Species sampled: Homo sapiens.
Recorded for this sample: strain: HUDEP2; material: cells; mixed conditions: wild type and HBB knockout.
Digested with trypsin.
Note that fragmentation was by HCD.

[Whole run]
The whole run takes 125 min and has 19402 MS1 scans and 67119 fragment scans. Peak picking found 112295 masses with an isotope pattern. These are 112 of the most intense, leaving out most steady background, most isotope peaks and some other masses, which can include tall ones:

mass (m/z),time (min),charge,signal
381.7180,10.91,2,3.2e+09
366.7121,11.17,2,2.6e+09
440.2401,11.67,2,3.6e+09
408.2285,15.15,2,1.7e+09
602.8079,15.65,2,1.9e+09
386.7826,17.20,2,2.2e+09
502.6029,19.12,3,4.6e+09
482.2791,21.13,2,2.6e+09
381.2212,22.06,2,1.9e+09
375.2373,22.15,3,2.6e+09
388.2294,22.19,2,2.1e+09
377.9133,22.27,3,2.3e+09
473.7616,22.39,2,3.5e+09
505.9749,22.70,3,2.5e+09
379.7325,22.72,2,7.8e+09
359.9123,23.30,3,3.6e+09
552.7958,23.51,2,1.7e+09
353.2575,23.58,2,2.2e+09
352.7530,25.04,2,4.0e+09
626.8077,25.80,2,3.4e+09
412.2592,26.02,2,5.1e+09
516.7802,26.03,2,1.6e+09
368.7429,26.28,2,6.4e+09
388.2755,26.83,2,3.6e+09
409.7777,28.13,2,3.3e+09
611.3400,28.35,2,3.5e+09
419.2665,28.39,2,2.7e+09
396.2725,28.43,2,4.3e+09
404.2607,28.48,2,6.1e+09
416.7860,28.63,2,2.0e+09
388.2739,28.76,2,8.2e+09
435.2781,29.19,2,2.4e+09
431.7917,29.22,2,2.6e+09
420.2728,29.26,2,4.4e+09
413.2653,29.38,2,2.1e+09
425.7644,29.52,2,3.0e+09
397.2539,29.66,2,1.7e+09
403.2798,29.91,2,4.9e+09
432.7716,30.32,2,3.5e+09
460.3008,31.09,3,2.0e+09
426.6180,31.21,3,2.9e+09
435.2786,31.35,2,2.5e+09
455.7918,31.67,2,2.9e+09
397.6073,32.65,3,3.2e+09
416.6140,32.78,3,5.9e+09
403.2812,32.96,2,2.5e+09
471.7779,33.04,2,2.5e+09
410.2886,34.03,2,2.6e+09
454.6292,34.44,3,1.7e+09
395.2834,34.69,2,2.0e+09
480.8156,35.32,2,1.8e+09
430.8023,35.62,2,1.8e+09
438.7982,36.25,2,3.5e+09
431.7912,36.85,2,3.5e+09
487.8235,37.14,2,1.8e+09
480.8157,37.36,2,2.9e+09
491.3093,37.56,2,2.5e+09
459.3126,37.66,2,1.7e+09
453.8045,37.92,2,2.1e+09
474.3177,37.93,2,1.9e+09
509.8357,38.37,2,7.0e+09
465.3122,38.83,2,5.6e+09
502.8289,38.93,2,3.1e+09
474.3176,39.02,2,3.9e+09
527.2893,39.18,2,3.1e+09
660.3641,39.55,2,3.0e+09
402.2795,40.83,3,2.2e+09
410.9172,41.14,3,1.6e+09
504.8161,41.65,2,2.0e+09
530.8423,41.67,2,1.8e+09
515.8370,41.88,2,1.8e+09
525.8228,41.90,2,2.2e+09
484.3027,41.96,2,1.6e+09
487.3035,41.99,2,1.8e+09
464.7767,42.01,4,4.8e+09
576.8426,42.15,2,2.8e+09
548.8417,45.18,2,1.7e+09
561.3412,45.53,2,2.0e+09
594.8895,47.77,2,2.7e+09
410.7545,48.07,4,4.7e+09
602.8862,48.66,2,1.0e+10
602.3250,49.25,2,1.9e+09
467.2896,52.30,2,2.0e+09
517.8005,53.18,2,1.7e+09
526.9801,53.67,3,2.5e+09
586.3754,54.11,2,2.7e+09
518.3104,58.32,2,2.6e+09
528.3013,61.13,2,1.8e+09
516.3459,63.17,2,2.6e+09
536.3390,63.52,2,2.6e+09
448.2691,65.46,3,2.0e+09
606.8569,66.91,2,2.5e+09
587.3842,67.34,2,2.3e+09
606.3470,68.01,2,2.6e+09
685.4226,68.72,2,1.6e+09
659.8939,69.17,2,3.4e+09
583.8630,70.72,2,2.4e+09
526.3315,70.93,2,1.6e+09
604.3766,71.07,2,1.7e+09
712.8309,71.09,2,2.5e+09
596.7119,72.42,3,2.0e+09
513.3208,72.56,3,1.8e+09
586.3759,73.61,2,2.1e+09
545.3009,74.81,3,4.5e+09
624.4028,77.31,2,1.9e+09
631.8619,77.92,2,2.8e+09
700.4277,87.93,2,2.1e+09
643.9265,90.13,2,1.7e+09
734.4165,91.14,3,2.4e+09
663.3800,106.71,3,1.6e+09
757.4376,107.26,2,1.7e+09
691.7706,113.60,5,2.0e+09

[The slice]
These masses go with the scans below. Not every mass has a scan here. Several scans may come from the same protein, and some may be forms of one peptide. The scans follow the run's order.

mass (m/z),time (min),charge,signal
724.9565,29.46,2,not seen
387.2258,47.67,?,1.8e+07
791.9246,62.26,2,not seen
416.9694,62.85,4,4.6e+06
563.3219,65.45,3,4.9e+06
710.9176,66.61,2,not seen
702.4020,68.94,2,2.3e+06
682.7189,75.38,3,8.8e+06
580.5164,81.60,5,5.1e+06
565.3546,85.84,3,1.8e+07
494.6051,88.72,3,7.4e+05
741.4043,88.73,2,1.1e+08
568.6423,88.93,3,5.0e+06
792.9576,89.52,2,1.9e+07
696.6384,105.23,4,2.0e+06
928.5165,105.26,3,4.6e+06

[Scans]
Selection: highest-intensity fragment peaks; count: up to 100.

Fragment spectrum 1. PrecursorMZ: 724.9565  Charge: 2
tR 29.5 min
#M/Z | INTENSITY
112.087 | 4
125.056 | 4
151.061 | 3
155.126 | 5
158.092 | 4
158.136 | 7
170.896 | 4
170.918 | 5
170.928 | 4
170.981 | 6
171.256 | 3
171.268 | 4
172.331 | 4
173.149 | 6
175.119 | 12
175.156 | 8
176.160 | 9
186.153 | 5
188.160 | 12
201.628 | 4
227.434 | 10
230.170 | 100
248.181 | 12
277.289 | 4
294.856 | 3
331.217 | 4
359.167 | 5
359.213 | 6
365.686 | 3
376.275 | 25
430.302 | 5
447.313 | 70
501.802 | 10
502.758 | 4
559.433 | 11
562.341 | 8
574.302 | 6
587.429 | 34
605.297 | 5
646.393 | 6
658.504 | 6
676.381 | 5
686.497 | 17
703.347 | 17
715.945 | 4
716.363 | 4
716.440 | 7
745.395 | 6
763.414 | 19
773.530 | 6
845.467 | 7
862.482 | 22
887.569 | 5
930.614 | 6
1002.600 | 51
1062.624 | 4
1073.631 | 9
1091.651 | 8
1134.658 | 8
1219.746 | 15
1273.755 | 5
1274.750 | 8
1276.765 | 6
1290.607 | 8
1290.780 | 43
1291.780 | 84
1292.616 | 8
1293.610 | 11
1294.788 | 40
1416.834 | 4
Possible peptides:
* (tmt)-K(tmt)VSNDAK(tmt) (prob. 99%)
Protein: Protein disulfide-isomerase A4 (PDIA4, P13667)
Labelled peaks:
m/z 230.170: intact tag
m/z 376.275: y1
m/z 447.313: y2
m/z 501.802: b5++
m/z 559.433: a1
m/z 562.341: y3
m/z 587.429: b1
m/z 658.504: a2
m/z 676.381: y4
m/z 686.497: b2
m/z 715.945: precursor-H2O++
m/z 716.440: precursor-NH3++
m/z 745.395: y5-H2O
m/z 763.414: y5
m/z 773.530: b3
m/z 862.482: y6
m/z 887.569: b4
m/z 1002.600: b5
m/z 1073.631: b6

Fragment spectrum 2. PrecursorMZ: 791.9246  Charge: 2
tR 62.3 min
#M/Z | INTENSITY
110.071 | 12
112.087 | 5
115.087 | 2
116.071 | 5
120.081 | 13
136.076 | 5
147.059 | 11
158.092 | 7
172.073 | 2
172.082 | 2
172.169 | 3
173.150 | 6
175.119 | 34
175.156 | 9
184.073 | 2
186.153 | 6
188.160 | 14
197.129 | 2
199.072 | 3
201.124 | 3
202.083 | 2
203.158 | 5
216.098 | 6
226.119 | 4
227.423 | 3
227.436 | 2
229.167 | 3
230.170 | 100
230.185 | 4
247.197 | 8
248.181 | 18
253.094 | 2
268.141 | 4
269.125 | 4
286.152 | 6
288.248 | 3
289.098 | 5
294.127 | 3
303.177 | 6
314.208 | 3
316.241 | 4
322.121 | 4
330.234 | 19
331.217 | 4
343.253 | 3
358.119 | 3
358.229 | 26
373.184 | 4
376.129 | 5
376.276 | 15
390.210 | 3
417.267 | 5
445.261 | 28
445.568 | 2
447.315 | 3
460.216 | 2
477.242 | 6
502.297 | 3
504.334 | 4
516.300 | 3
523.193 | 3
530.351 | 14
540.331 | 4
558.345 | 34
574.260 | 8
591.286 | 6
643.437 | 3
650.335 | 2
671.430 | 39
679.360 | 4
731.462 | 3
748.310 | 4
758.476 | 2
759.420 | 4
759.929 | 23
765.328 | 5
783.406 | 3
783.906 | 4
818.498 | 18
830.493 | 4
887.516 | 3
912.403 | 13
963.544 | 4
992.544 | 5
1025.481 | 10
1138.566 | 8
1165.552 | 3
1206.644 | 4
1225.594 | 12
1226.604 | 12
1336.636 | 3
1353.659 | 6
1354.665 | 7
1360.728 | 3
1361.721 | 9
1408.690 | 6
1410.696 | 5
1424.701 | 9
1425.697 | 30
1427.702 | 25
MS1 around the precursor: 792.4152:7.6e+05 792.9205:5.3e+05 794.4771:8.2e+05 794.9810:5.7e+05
Possible peptides:
* [+229.1629]-QSIIFC[+71.0371]NSSQR (prob. 90%)
Protein: Probable ATP-dependent RNA helicase DDX6 (DDX6, P26196)
Labelled peaks:
m/z 112.087: imm. R-NH3
m/z 120.081: imm. F
m/z 158.092: y1-NH3
m/z 175.119: y1
m/z 184.073: internal NS-H2O
m/z 201.124: internal SI
m/z 202.083: internal NS
m/z 216.098: internal SQ
m/z 230.170: intact tag
m/z 286.152: y2-NH3
m/z 289.098: internal C[+71.0371]N
m/z 294.127: internal FC[+71.0371]-CO
m/z 303.177: y2
m/z 314.208: internal SII
m/z 322.121: internal FC[+71.0371]
m/z 330.234: a1
m/z 358.119: internal C[+71.0371]NS-H2O
m/z 358.229: b1
m/z 373.184: y3-NH3
m/z 376.129: internal C[+71.0371]NS
m/z 390.210: y3
m/z 417.267: a2
m/z 445.261: b2
m/z 460.216: y4-NH3
m/z 477.242: y4
m/z 530.351: a3
m/z 540.331: b3-H2O
m/z 558.345: b3
m/z 574.260: y5-NH3
m/z 591.286: y5
m/z 643.437: a4
m/z 671.430: b4
m/z 748.310: y6-NH3
m/z 765.328: y6
m/z 783.406: precursor-NH3++
m/z 783.906: precursor-NH3++ iso1
m/z 818.498: b5
m/z 912.403: y7
m/z 992.544: b6
m/z 1025.481: y8
m/z 1138.566: y9
m/z 1225.594: y10
m/z 1226.604: y10 iso1

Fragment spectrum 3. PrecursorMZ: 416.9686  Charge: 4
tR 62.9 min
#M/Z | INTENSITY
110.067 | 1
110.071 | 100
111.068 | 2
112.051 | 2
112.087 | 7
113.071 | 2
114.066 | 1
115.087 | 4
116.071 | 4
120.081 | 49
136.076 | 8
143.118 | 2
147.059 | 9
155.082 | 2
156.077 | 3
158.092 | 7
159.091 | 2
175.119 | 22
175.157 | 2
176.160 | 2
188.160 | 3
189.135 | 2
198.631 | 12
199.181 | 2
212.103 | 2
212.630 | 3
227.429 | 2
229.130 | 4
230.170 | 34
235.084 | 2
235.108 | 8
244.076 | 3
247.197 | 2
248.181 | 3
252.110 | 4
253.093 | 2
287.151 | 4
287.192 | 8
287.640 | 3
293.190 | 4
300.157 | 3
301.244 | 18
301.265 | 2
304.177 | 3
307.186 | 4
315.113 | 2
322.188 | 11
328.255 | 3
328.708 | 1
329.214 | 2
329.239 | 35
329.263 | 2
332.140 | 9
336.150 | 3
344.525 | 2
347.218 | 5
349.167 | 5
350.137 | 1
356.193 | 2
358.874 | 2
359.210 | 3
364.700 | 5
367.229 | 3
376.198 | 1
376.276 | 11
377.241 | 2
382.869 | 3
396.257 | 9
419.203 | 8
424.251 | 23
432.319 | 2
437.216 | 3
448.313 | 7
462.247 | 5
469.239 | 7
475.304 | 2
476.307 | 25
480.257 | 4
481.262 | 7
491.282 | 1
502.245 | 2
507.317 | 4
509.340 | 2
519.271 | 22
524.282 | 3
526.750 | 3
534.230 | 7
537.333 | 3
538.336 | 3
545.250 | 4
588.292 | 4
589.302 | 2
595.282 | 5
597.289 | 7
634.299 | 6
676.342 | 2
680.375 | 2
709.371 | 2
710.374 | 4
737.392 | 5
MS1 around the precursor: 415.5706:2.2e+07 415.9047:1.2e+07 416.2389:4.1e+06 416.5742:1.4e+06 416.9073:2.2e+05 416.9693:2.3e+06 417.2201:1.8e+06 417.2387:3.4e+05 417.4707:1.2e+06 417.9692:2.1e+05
Possible peptides:
* [+229.1629]-VFHDFRN[+0.9840]GLC[+71.0371]R (prob. 90%)
Protein: Probable ATP-dependent RNA helicase DDX6 (DDX6, P26196)
Labelled peaks:
m/z 110.071: imm. H
m/z 112.087: imm. R-NH3
m/z 120.081: imm. F
m/z 158.092: y1-NH3
m/z 175.119: y1
m/z 230.170: intact tag
m/z 253.093: internal HD
m/z 301.244: a1
m/z 304.177: internal FR
m/z 307.186: b3++
m/z 329.239: b1
m/z 332.140: y2-NH3
m/z 344.525: b6+++
m/z 349.167: y2
m/z 364.700: b4++
m/z 382.869: b7+++
m/z 419.203: internal DFR
m/z 448.313: a2
m/z 462.247: y3
m/z 469.239: y7++
m/z 476.307: b2
m/z 502.245: y4-NH3
m/z 519.271: y4
m/z 526.750: y8++
m/z 534.230: internal DFRN[+0.9840]
m/z 595.282: y9++
m/z 634.299: y5

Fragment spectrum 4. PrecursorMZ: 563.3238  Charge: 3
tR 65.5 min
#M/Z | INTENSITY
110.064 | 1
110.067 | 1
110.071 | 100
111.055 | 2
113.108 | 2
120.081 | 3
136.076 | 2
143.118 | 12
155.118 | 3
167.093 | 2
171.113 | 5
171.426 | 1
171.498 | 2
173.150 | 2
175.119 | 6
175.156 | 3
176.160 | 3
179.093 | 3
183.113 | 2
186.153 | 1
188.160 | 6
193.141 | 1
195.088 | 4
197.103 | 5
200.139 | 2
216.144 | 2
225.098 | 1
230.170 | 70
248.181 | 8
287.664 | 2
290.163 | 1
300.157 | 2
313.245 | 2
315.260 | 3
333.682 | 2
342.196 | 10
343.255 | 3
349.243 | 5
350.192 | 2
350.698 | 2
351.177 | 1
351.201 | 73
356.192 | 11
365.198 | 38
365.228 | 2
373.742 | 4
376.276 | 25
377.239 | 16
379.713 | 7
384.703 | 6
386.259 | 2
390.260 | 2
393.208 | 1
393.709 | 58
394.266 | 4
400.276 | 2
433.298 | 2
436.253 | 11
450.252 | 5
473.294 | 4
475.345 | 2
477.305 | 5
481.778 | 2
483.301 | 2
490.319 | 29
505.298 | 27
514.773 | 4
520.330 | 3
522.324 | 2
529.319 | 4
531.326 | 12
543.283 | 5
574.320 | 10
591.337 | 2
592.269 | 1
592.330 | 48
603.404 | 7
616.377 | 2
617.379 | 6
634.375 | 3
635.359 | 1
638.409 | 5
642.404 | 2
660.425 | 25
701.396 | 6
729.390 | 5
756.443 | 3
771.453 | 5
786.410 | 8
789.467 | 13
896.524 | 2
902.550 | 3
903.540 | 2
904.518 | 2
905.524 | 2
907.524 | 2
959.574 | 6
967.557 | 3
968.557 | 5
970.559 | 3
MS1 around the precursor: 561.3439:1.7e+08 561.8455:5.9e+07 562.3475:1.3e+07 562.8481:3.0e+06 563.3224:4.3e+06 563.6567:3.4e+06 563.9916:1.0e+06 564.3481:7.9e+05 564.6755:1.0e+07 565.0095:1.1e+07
Possible peptides:
* (tmt)-FQSHGLEGLNK(tmt) (prob. 99%)
Protein: Asparagine synthetase domain-containing protein 1 (ASNSD1, Q9NWL6)
Labelled peaks:
m/z 110.071: imm. H
m/z 120.081: imm. F
m/z 143.118: internal GL-CO
m/z 167.093: internal HG-CO
m/z 171.113: internal GL
m/z 195.088: internal HG
m/z 197.103: internal SH-CO
m/z 225.098: internal SH
m/z 230.170: intact tag
m/z 300.157: internal GLE
m/z 349.243: a1
m/z 356.192: b4-H2O++
m/z 365.198: b4++
m/z 376.276: y1
m/z 377.239: b1
m/z 384.703: b5-H2O++
m/z 393.709: b5++
m/z 450.252: b6++
m/z 473.294: y2-NH3
m/z 477.305: a2
m/z 490.319: y2
m/z 505.298: b2
m/z 514.773: b7++
m/z 543.283: b8++
m/z 574.320: b3-H2O
m/z 592.330: b3
m/z 603.404: y3
m/z 660.425: y4
m/z 701.396: a4
m/z 729.390: b4
m/z 771.453: y5-H2O
m/z 786.410: b5
m/z 789.467: y5
m/z 902.550: y6
m/z 959.574: y7

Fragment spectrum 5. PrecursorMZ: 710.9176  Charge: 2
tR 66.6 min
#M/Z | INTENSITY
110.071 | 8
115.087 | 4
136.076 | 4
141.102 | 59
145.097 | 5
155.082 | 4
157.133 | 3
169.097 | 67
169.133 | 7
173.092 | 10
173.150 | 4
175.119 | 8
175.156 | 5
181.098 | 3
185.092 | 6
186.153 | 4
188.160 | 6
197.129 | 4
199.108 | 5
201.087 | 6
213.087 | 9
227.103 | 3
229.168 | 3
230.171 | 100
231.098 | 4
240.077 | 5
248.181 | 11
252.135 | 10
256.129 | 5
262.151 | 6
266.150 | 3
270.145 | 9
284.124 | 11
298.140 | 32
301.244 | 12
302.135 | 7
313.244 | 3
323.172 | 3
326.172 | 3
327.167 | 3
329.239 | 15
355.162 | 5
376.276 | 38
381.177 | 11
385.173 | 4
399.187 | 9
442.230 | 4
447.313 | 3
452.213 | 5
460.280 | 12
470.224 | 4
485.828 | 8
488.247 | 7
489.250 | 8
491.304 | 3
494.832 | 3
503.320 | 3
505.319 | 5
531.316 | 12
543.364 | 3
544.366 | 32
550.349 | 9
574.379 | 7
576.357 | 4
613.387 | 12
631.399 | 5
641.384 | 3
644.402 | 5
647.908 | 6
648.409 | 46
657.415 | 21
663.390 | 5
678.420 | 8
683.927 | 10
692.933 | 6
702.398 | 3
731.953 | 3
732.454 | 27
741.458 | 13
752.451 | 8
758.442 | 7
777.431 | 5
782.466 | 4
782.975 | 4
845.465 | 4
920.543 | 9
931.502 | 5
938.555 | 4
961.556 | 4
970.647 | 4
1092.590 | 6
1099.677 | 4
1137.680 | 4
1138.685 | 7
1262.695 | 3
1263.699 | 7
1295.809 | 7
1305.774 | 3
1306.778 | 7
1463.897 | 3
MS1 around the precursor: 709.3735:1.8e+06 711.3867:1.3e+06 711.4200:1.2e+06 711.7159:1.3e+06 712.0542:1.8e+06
Possible peptides:
* (tmt)-VMALNSAEK(tmt) (prob. 90%)
Protein: TBC1 domain family member 7 (TBC1D7, Q9P0N9)
Labelled peaks:
m/z 230.171: intact tag
m/z 301.244: a1
m/z 329.239: b1
m/z 376.276: y1
m/z 460.280: b2
m/z 503.320: a3
m/z 505.319: y2
m/z 531.316: b3
m/z 576.357: y3
m/z 644.402: b4
m/z 663.390: y4
m/z 702.398: precursor-NH3++
m/z 758.442: b5
m/z 777.431: y5
m/z 845.465: b6
m/z 961.556: y7
m/z 1092.590: y8

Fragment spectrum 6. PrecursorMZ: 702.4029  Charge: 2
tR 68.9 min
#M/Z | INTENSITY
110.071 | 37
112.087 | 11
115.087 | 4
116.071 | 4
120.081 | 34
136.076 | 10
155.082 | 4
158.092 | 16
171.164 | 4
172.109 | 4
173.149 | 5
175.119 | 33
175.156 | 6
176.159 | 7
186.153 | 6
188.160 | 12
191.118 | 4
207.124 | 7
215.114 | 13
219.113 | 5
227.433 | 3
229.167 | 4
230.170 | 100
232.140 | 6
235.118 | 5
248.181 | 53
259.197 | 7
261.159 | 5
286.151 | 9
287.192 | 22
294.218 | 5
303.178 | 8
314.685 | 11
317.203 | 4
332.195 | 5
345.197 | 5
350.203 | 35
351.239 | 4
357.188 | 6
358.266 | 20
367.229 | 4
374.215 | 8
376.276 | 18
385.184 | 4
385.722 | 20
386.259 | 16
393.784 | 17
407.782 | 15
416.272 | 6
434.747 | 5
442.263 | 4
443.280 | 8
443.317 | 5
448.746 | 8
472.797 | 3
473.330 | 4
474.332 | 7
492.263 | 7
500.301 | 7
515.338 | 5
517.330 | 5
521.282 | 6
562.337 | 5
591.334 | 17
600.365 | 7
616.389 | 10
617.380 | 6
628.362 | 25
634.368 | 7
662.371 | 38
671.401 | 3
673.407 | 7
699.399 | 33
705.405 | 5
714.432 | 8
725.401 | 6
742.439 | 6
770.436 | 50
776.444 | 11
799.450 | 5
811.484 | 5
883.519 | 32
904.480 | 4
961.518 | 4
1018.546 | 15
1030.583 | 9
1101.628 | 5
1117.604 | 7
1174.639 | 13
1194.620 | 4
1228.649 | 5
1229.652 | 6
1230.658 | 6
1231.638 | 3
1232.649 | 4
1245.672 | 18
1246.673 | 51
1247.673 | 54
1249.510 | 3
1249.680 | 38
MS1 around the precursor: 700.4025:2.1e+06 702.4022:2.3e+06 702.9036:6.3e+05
Possible peptides:
* (tmt)-GVGGQAALFAAGR (prob. 99%)
Protein: SCRIB overlapping open reading frame protein (SCRIB, C0HLS1)
Labelled peaks:
m/z 112.087: imm. R-NH3
m/z 120.081: imm. F
m/z 158.092: y1-NH3
m/z 175.119: y1
m/z 215.114: y2-NH3
m/z 230.170: intact tag
m/z 232.140: y2
m/z 259.197: a1
m/z 286.151: y3-NH3
m/z 287.192: b1
m/z 303.178: y3
m/z 332.195: internal ALF
m/z 357.188: y4-NH3
m/z 358.266: a2
m/z 374.215: y4
m/z 386.259: b2
m/z 443.280: b3
m/z 500.301: b4
m/z 521.282: y5
m/z 600.365: a5
m/z 628.362: b5
m/z 634.368: y6
m/z 671.401: a6
m/z 699.399: b6
m/z 705.405: y7
m/z 742.439: a7
m/z 770.436: b7
m/z 776.444: y8
m/z 883.519: b8
m/z 961.518: y10
m/z 1018.546: y11
m/z 1030.583: b9
m/z 1101.628: b10
m/z 1117.604: y12

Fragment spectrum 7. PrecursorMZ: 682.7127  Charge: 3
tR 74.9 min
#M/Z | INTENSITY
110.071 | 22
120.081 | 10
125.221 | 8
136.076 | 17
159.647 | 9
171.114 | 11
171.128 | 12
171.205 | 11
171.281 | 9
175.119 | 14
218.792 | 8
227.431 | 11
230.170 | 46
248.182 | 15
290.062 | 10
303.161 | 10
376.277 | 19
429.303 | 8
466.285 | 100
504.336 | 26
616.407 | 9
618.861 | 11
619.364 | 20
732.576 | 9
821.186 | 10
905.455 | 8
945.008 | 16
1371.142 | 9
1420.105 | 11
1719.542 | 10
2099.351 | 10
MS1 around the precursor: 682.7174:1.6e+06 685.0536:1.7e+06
Possible peptides: no confident match

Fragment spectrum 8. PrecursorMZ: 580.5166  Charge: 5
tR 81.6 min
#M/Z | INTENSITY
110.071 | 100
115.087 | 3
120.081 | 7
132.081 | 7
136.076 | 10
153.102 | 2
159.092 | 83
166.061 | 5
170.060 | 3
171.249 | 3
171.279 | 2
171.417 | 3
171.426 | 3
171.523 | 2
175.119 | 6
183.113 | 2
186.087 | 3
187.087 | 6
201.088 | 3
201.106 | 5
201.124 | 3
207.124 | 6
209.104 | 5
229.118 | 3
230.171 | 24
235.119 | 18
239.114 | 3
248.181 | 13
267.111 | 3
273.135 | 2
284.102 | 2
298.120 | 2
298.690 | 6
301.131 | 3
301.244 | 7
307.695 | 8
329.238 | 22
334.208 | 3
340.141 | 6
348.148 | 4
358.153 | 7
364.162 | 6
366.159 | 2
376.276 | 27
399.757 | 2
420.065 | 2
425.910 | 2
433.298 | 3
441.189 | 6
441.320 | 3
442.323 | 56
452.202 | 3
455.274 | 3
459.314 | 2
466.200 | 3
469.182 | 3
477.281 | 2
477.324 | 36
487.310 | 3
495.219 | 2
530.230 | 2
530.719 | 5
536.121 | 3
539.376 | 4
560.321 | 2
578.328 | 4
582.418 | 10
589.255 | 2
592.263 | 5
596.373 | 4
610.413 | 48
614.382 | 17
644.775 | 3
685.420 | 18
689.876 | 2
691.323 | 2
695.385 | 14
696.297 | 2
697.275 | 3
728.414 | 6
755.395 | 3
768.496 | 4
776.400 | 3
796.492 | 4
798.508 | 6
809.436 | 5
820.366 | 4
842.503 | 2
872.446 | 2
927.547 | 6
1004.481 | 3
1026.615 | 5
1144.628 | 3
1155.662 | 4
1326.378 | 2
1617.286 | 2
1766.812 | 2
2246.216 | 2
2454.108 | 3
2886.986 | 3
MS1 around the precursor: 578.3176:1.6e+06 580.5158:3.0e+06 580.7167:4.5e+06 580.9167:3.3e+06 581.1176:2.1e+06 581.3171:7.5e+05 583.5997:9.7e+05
Possible peptides:
* (tmt)-VLPAWQGYHPMPHEVEIAHTK(tmt) (prob. 99%)
Protein: CBP80/20-dependent translation initiation factor (CTIF, O43310)
Labelled peaks:
m/z 110.071: imm. H
m/z 136.076: imm. Y
m/z 159.092: imm. W
m/z 186.087: internal QG
m/z 201.124: internal EV-CO
m/z 207.124: internal HP-CO
m/z 209.104: internal AH
m/z 229.118: internal EV
m/z 230.171: intact tag
m/z 235.119: internal HP
m/z 239.114: internal HT
m/z 267.111: internal HE
m/z 273.135: internal YH-CO
m/z 298.690: y3-H2O++
m/z 301.131: internal YH
m/z 301.244: a1
m/z 307.695: y3++
m/z 329.238: b1
m/z 334.208: y4-H2O++
m/z 358.153: internal GYH
m/z 364.162: internal PHE
m/z 366.159: internal HPM
m/z 376.276: y1
m/z 399.757: y5++
m/z 442.323: b2
m/z 455.274: y6-H2O++
m/z 459.314: y2-H2O
m/z 477.324: y2
m/z 495.219: internal HEVE
m/z 539.376: b3
m/z 578.328: y8++
m/z 582.418: a4
m/z 596.373: y3-H2O
m/z 610.413: b4
m/z 614.382: y3
m/z 685.420: y4
m/z 689.876: b10++
m/z 691.323: internal PMPHEV
m/z 695.385: y10++
m/z 755.395: b11++
m/z 768.496: a5
m/z 796.492: b5
m/z 798.508: y5
m/z 809.436: y12++
m/z 872.446: b13++
m/z 927.547: y6
m/z 1026.615: y7
m/z 1144.628: b8
m/z 1155.662: y8

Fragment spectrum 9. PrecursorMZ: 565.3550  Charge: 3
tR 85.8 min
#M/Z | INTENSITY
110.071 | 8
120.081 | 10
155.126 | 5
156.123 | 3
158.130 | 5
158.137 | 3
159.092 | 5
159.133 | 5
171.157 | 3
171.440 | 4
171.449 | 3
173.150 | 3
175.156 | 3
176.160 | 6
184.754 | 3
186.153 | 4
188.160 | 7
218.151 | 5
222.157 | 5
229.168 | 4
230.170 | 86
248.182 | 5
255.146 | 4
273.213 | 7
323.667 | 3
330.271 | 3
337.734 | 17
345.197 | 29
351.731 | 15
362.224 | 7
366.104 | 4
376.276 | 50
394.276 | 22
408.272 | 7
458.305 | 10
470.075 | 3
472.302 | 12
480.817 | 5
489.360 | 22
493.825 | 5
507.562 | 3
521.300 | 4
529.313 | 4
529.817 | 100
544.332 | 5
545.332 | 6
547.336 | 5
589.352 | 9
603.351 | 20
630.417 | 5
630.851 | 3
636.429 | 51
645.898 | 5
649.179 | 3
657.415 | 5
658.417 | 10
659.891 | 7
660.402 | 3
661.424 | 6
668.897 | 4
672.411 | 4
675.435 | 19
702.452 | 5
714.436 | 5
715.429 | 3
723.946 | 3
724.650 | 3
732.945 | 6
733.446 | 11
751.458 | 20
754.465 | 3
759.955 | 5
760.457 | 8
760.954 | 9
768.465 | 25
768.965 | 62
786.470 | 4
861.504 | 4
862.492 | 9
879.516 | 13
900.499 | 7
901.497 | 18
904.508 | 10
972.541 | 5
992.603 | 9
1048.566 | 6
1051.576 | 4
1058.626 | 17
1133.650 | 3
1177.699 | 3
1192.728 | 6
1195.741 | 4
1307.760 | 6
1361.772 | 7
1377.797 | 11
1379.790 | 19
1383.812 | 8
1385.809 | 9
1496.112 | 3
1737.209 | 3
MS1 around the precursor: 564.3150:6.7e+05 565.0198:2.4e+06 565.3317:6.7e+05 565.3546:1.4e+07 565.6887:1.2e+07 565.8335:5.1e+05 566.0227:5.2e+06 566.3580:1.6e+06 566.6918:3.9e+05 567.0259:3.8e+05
Possible peptides:
* (tmt)-DK(tmt)IQDFLK(tmt) (prob. 99%)
Protein: DNA primase large subunit (PRIM2, P49643)
Labelled peaks:
m/z 120.081: imm. F
m/z 230.170: intact tag
m/z 345.197: b1
m/z 351.731: b2++
m/z 376.276: y1
m/z 408.272: b3++
m/z 472.302: b4++
m/z 489.360: y2
m/z 521.300: b5-NH3++
m/z 529.817: b5++
m/z 603.351: b6++
m/z 636.429: y3
m/z 659.891: b7++
m/z 675.435: y7++
m/z 702.452: b2
m/z 714.436: internal K(tmt)IQD
m/z 733.446: y4-H2O
m/z 751.458: y4
m/z 861.504: y5-H2O
m/z 862.492: y5-NH3
m/z 879.516: y5
m/z 992.603: y6
m/z 1058.626: b5

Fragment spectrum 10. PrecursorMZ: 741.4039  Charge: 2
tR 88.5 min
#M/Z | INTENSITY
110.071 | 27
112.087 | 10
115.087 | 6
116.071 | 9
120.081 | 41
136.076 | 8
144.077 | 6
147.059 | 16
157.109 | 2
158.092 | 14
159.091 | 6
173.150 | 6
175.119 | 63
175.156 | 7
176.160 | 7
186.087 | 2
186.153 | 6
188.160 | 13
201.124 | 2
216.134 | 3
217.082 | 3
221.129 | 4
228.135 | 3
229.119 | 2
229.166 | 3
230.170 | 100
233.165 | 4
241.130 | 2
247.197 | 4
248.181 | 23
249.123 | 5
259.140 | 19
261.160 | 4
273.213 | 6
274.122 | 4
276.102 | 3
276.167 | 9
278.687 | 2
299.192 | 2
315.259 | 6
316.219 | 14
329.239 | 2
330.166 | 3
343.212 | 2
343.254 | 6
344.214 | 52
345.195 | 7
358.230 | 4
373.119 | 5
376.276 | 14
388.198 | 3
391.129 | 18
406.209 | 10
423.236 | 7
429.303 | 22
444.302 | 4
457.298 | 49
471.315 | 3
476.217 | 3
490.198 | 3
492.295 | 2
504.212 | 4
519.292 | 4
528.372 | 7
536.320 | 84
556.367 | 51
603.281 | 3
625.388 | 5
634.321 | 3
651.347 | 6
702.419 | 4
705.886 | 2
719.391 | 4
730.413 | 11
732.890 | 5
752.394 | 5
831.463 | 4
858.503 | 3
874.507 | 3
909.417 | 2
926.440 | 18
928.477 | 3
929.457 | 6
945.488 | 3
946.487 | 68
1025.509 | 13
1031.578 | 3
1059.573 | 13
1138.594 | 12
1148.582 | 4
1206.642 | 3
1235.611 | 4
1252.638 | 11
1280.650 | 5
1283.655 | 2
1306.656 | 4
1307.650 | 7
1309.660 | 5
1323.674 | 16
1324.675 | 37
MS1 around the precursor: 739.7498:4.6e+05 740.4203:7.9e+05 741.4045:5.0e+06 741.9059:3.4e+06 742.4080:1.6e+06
Possible peptides:
* [+229.1629]-NLVC[+71.0371]TDLFTR (prob. 90%)
Protein: Probable ATP-dependent RNA helicase DDX6 (DDX6, P26196)
Labelled peaks:
m/z 112.087: imm. R-NH3
m/z 120.081: imm. F
m/z 157.109: y1-H2O
m/z 158.092: y1-NH3
m/z 175.119: y1
m/z 201.124: internal DL-CO
m/z 217.082: internal TD
m/z 221.129: internal FT-CO
m/z 229.119: internal DL
m/z 230.170: intact tag
m/z 233.165: internal LF-CO
m/z 249.123: internal FT
m/z 259.140: y2-NH3
m/z 261.160: internal LF
m/z 274.122: internal VC[+71.0371]
m/z 276.102: internal C[+71.0371]T
m/z 276.167: y2
m/z 316.219: a1
m/z 330.166: internal TDL
m/z 344.214: b1
m/z 373.119: internal C[+71.0371]TD-H2O
m/z 391.129: internal C[+71.0371]TD
m/z 406.209: y3-NH3
m/z 423.236: y3
m/z 429.303: a2
m/z 457.298: b2
m/z 490.198: internal VC[+71.0371]TD
m/z 504.212: internal C[+71.0371]TDL
m/z 519.292: y4-NH3
m/z 528.372: a3
m/z 536.320: y4
m/z 556.367: b3
m/z 634.321: y5-NH3
m/z 651.347: y5
m/z 702.419: a4
m/z 730.413: b4
m/z 732.890: precursor-NH3++
m/z 752.394: y6
m/z 831.463: b5
m/z 909.417: y7-NH3
m/z 926.440: y7
m/z 928.477: b6-H2O
m/z 929.457: b6-NH3
m/z 946.487: b6
m/z 1025.509: y8
m/z 1031.578: a7
m/z 1059.573: b7
m/z 1138.594: y9
m/z 1206.642: b8

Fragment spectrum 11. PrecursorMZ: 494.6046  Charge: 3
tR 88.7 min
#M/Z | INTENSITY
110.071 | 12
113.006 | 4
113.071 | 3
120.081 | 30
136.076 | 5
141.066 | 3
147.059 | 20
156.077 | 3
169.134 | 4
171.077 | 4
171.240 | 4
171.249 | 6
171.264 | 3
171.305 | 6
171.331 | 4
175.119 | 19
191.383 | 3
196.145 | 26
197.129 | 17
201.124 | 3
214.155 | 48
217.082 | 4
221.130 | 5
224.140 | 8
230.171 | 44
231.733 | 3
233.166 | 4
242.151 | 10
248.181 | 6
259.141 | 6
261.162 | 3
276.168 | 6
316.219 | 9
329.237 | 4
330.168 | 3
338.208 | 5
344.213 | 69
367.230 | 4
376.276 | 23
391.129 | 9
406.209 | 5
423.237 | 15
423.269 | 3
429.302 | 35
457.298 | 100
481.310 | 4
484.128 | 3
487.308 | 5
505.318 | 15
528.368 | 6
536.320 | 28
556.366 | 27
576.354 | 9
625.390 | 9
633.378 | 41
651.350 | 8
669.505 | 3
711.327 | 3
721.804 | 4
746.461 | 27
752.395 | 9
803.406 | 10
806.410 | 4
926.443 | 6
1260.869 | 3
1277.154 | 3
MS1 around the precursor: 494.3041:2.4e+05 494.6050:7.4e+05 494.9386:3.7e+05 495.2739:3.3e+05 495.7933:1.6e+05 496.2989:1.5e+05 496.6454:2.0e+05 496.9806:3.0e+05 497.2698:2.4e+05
The same neutral mass as scan 10, in a different charge state and at about the same time. Shared peaks include scan 10's b3, y1, y2, y3, y4, y5, y6 and y7.
Possible peptides:
* [+229.1629]-NLVC[+71.0371]TDLFTR (prob. 90%)
Protein: Probable ATP-dependent RNA helicase DDX6 (DDX6, P26196)
Labelled peaks:
m/z 120.081: imm. F
m/z 175.119: y1
m/z 217.082: internal TD
m/z 230.171: intact tag
m/z 233.166: internal LF-CO
m/z 259.141: y2-NH3
m/z 261.162: internal LF
m/z 276.168: y2
m/z 316.219: a1
m/z 330.168: internal TDL
m/z 344.213: b1
m/z 391.129: internal C[+71.0371]TD
m/z 406.209: y3-NH3
m/z 423.237: y3
m/z 429.302: a2
m/z 457.298: b2
m/z 528.368: a3
m/z 536.320: y4
m/z 556.366: b3
m/z 651.350: y5
m/z 752.395: y6
m/z 926.443: y7

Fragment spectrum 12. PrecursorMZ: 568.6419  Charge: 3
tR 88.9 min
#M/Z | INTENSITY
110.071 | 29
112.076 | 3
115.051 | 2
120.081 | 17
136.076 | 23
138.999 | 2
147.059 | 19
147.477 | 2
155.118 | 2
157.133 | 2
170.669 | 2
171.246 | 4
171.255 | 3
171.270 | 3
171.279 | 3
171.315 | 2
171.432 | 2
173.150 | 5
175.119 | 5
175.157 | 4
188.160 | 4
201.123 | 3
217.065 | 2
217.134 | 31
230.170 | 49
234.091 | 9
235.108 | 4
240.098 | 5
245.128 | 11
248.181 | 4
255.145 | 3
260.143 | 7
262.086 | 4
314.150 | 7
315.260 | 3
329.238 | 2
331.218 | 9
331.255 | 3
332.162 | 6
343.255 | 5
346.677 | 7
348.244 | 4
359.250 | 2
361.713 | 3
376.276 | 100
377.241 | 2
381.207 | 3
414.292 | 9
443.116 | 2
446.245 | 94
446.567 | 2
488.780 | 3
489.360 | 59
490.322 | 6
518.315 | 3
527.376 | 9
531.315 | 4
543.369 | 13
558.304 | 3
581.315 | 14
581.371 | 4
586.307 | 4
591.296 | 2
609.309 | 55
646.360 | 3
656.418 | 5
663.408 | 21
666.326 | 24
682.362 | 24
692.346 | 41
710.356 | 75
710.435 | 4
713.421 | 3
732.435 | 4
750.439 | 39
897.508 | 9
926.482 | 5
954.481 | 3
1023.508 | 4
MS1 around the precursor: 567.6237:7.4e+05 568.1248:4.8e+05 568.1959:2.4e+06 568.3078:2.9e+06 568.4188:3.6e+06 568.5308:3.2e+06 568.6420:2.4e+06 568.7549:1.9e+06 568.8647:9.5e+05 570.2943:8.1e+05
Possible peptides:
* [+229.1629]-TDYTPFSC[+71.0371]LK[+229.1629] (prob. 90%)
Protein: DNA primase large subunit (PRIM2, P49643)
Labelled peaks:
m/z 120.081: imm. F
m/z 136.076: imm. Y
m/z 217.134: internal PF-CO
m/z 230.170: intact tag
m/z 234.091: internal SC[+71.0371]-CO
m/z 235.108: internal FS
m/z 245.128: internal PF
m/z 262.086: internal SC[+71.0371]
m/z 314.150: internal PFS-H2O
m/z 331.218: b1
m/z 332.162: internal PFS
m/z 359.250: y1-NH3
m/z 376.276: y1
m/z 446.245: b2
m/z 488.780: y6-H2O++
m/z 489.360: y2
m/z 581.315: a3
m/z 591.296: b3-H2O
m/z 609.309: b3
m/z 663.408: y3
m/z 682.362: a4
m/z 692.346: b4-H2O
m/z 710.356: b4
m/z 732.435: y4-H2O
m/z 750.439: y4
m/z 897.508: y5
m/z 926.482: a6
m/z 954.481: b6
m/z 1023.508: b7-H2O

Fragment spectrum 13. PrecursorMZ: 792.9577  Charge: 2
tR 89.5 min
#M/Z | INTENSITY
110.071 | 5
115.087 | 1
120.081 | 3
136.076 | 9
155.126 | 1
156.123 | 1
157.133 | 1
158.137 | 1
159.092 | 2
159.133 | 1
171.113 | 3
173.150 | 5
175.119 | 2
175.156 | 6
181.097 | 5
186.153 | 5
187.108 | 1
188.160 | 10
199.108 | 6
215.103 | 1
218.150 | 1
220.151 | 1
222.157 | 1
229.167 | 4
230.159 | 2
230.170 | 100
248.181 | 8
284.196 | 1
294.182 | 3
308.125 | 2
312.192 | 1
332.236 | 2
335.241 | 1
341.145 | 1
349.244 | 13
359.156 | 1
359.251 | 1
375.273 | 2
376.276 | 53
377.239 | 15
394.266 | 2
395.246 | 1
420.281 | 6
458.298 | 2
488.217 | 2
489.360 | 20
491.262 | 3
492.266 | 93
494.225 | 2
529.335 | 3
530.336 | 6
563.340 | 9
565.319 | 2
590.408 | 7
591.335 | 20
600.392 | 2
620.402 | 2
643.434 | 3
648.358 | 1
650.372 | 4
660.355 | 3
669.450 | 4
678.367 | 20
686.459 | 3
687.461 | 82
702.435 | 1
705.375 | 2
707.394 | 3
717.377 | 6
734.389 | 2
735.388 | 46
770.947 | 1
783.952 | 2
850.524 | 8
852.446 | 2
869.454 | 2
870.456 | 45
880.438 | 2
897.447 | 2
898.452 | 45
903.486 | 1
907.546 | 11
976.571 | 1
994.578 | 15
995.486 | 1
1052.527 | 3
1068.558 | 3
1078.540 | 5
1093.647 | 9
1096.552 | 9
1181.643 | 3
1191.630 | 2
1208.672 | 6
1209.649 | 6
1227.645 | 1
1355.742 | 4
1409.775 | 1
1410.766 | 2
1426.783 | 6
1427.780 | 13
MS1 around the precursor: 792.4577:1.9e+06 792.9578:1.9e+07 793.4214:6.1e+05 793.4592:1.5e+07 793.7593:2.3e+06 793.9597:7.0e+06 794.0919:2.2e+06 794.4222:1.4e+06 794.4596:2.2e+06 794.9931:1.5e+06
Possible peptides:
* (tmt)-FDVSGYPTIK(tmt) (prob. 50%)
* (tmt)-FDVSGYPTLK(tmt) (prob. 50%)
Mass alone cannot separate the I and L versions.
Protein: Protein disulfide-isomerase A4 (PDIA4, P13667)
Labelled peaks under the best match:
m/z 120.081: imm. F
m/z 136.076: imm. Y
m/z 171.113: internal PT-CO
m/z 181.097: internal PT-H2O
m/z 187.108: internal VS
m/z 199.108: internal PT
m/z 215.103: internal DV
m/z 230.170: intact tag
m/z 294.182: internal PTI-H2O
m/z 308.125: internal SGY
m/z 312.192: internal PTI
m/z 349.244: a1
m/z 359.156: internal DVSG
m/z 359.251: y1-NH3
m/z 376.276: y1
m/z 377.239: b1
m/z 489.360: y2
m/z 492.266: b2
m/z 563.340: a3
m/z 590.408: y3
m/z 591.335: b3
m/z 650.372: a4
m/z 660.355: b4-H2O
m/z 669.450: y4-H2O
m/z 678.367: b4
m/z 687.461: y4
m/z 707.394: a5
m/z 717.377: b5-H2O
m/z 735.388: b5
m/z 783.952: precursor-H2O++
m/z 850.524: y5
m/z 870.456: a6
m/z 880.438: b6-H2O
m/z 898.452: b6
m/z 907.546: y6
m/z 976.571: y7-H2O
m/z 994.578: y7
m/z 1068.558: a8
m/z 1078.540: b8-H2O
m/z 1093.647: y8
m/z 1096.552: b8
m/z 1191.630: b9-H2O
m/z 1208.672: y9

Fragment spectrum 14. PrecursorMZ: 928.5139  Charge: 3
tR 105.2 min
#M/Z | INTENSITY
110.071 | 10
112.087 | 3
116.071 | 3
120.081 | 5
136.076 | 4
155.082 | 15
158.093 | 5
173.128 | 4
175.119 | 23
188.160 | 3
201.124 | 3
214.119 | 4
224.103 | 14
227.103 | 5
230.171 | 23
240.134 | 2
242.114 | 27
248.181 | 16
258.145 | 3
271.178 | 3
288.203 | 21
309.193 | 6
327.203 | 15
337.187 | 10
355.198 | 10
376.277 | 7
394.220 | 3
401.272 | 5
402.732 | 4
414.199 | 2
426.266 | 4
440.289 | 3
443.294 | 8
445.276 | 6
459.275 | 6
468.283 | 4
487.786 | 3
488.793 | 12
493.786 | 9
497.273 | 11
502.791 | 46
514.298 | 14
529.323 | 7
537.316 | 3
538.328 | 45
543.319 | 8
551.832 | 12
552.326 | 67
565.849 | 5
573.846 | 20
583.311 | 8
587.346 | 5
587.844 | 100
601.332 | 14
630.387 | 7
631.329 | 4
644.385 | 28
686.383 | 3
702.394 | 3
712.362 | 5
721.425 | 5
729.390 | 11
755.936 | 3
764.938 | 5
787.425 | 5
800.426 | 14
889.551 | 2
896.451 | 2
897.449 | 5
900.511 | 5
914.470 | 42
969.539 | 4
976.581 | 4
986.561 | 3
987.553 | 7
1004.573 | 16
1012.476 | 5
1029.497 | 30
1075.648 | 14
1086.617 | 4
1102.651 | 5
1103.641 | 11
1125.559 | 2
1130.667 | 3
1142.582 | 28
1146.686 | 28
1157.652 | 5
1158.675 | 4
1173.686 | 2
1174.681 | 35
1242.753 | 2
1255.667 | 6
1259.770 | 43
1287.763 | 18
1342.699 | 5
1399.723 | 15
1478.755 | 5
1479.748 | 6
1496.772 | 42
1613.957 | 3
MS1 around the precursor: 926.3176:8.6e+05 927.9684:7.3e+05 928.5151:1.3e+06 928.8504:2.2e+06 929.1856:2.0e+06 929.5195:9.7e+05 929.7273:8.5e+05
Possible peptides:
* (tmt)-GRPYTLSVALPGSILDNAQSPELR (prob. 99%)
Protein: 28S rRNA (uridine-N(3))-methyltransferase (SPOUT1, Q5T280)
Labelled peaks:
m/z 112.087: imm. R-NH3
m/z 136.076: imm. Y
m/z 155.082: internal PG
m/z 158.093: y1-NH3
m/z 173.128: internal LS-CO
m/z 175.119: y1
m/z 201.124: internal LS
m/z 224.103: internal PGS-H2O
m/z 227.103: internal PE
m/z 230.171: intact tag
m/z 240.134: internal SVA-H2O
m/z 242.114: internal PGS
m/z 258.145: internal SVA
m/z 271.178: y2-NH3
m/z 288.203: y2
m/z 355.198: internal LPGS
m/z 394.220: b5-NH3++
m/z 402.732: b5++
m/z 414.199: internal LDNA
m/z 426.266: b2-NH3
m/z 443.294: b2
m/z 459.275: b6++
m/z 468.283: internal PGSIL
m/z 493.786: b7-H2O++
m/z 497.273: y4-NH3
m/z 502.791: b7++
m/z 514.298: y4
m/z 543.319: b8-H2O++
m/z 552.326: b8++
m/z 583.311: internal PGSILD
m/z 587.844: b9++
m/z 601.332: y5
m/z 644.385: b10++
m/z 686.383: b4-NH3
m/z 712.362: y6-NH3
m/z 721.425: b12++
m/z 729.390: y6
m/z 755.936: b13-H2O++
m/z 764.938: b13++
m/z 787.425: b5-NH3
m/z 800.426: y7
m/z 897.449: y8-NH3
m/z 900.511: b6-NH3
m/z 914.470: y8
m/z 976.581: a7
m/z 986.561: b7-H2O
m/z 987.553: b7-NH3
m/z 1004.573: b7
m/z 1012.476: y9-NH3
m/z 1029.497: y9
m/z 1075.648: a8
m/z 1086.617: b8-NH3
m/z 1103.641: b8
m/z 1125.559: y10-NH3
m/z 1142.582: y10
m/z 1146.686: a9
m/z 1157.652: b9-NH3
m/z 1174.681: b9
m/z 1255.667: y11
m/z 1259.770: a10
m/z 1287.763: b10
m/z 1342.699: y12
m/z 1399.723: y13
m/z 1478.755: y14-H2O
m/z 1479.748: y14-NH3
m/z 1496.772: y14

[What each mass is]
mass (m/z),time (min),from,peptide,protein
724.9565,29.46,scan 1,(tmt)-K(tmt)VSNDAK(tmt),PDIA4
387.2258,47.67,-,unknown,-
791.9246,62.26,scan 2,[+229.1629]-QSIIFC[+71.0371]NSSQR,DDX6
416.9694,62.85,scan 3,[+229.1629]-VFHDFRN[+0.9840]GLC[+71.0371]R,DDX6
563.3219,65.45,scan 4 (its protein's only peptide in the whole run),(tmt)-FQSHGLEGLNK(tmt),ASNSD1 (rests on one peptide)
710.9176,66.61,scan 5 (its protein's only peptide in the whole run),(tmt)-VMALNSAEK(tmt),TBC1D7 (rests on one peptide)
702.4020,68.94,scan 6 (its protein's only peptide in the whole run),(tmt)-GVGGQAALFAAGR,SCRIB (rests on one peptide)
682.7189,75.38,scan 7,unknown,-
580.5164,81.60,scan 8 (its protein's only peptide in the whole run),(tmt)-VLPAWQGYHPMPHEVEIAHTK(tmt),CTIF (rests on one peptide)
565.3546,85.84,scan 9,(tmt)-DK(tmt)IQDFLK(tmt),PRIM2
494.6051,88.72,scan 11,[+229.1629]-NLVC[+71.0371]TDLFTR,DDX6
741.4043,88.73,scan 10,[+229.1629]-NLVC[+71.0371]TDLFTR,DDX6
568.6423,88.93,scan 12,[+229.1629]-TDYTPFSC[+71.0371]LK[+229.1629],PRIM2
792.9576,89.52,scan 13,(tmt)-FDVSGYPTIK(tmt) (I or L uncertain),PDIA4
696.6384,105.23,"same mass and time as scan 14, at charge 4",(tmt)-GRPYTLSVALPGSILDNAQSPELR,SPOUT1
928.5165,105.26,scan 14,(tmt)-GRPYTLSVALPGSILDNAQSPELR,SPOUT1

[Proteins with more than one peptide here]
- Scans 1 and 13: 2 peptides of Protein disulfide-isomerase A4 (PDIA4, P13667). These scans cover residues 132-141 and 401-407 of its 645 residues.
- Scans 2, 3, 10 and 11: 3 peptides of Probable ATP-dependent RNA helicase DDX6 (DDX6, P26196). These scans cover residues 336-346 and 376-396 of its 483 residues.
- Scans 9 and 12: 2 peptides of DNA primase large subunit (PRIM2, P49643). These scans cover residues 138-145 and 360-369 of its 509 residues.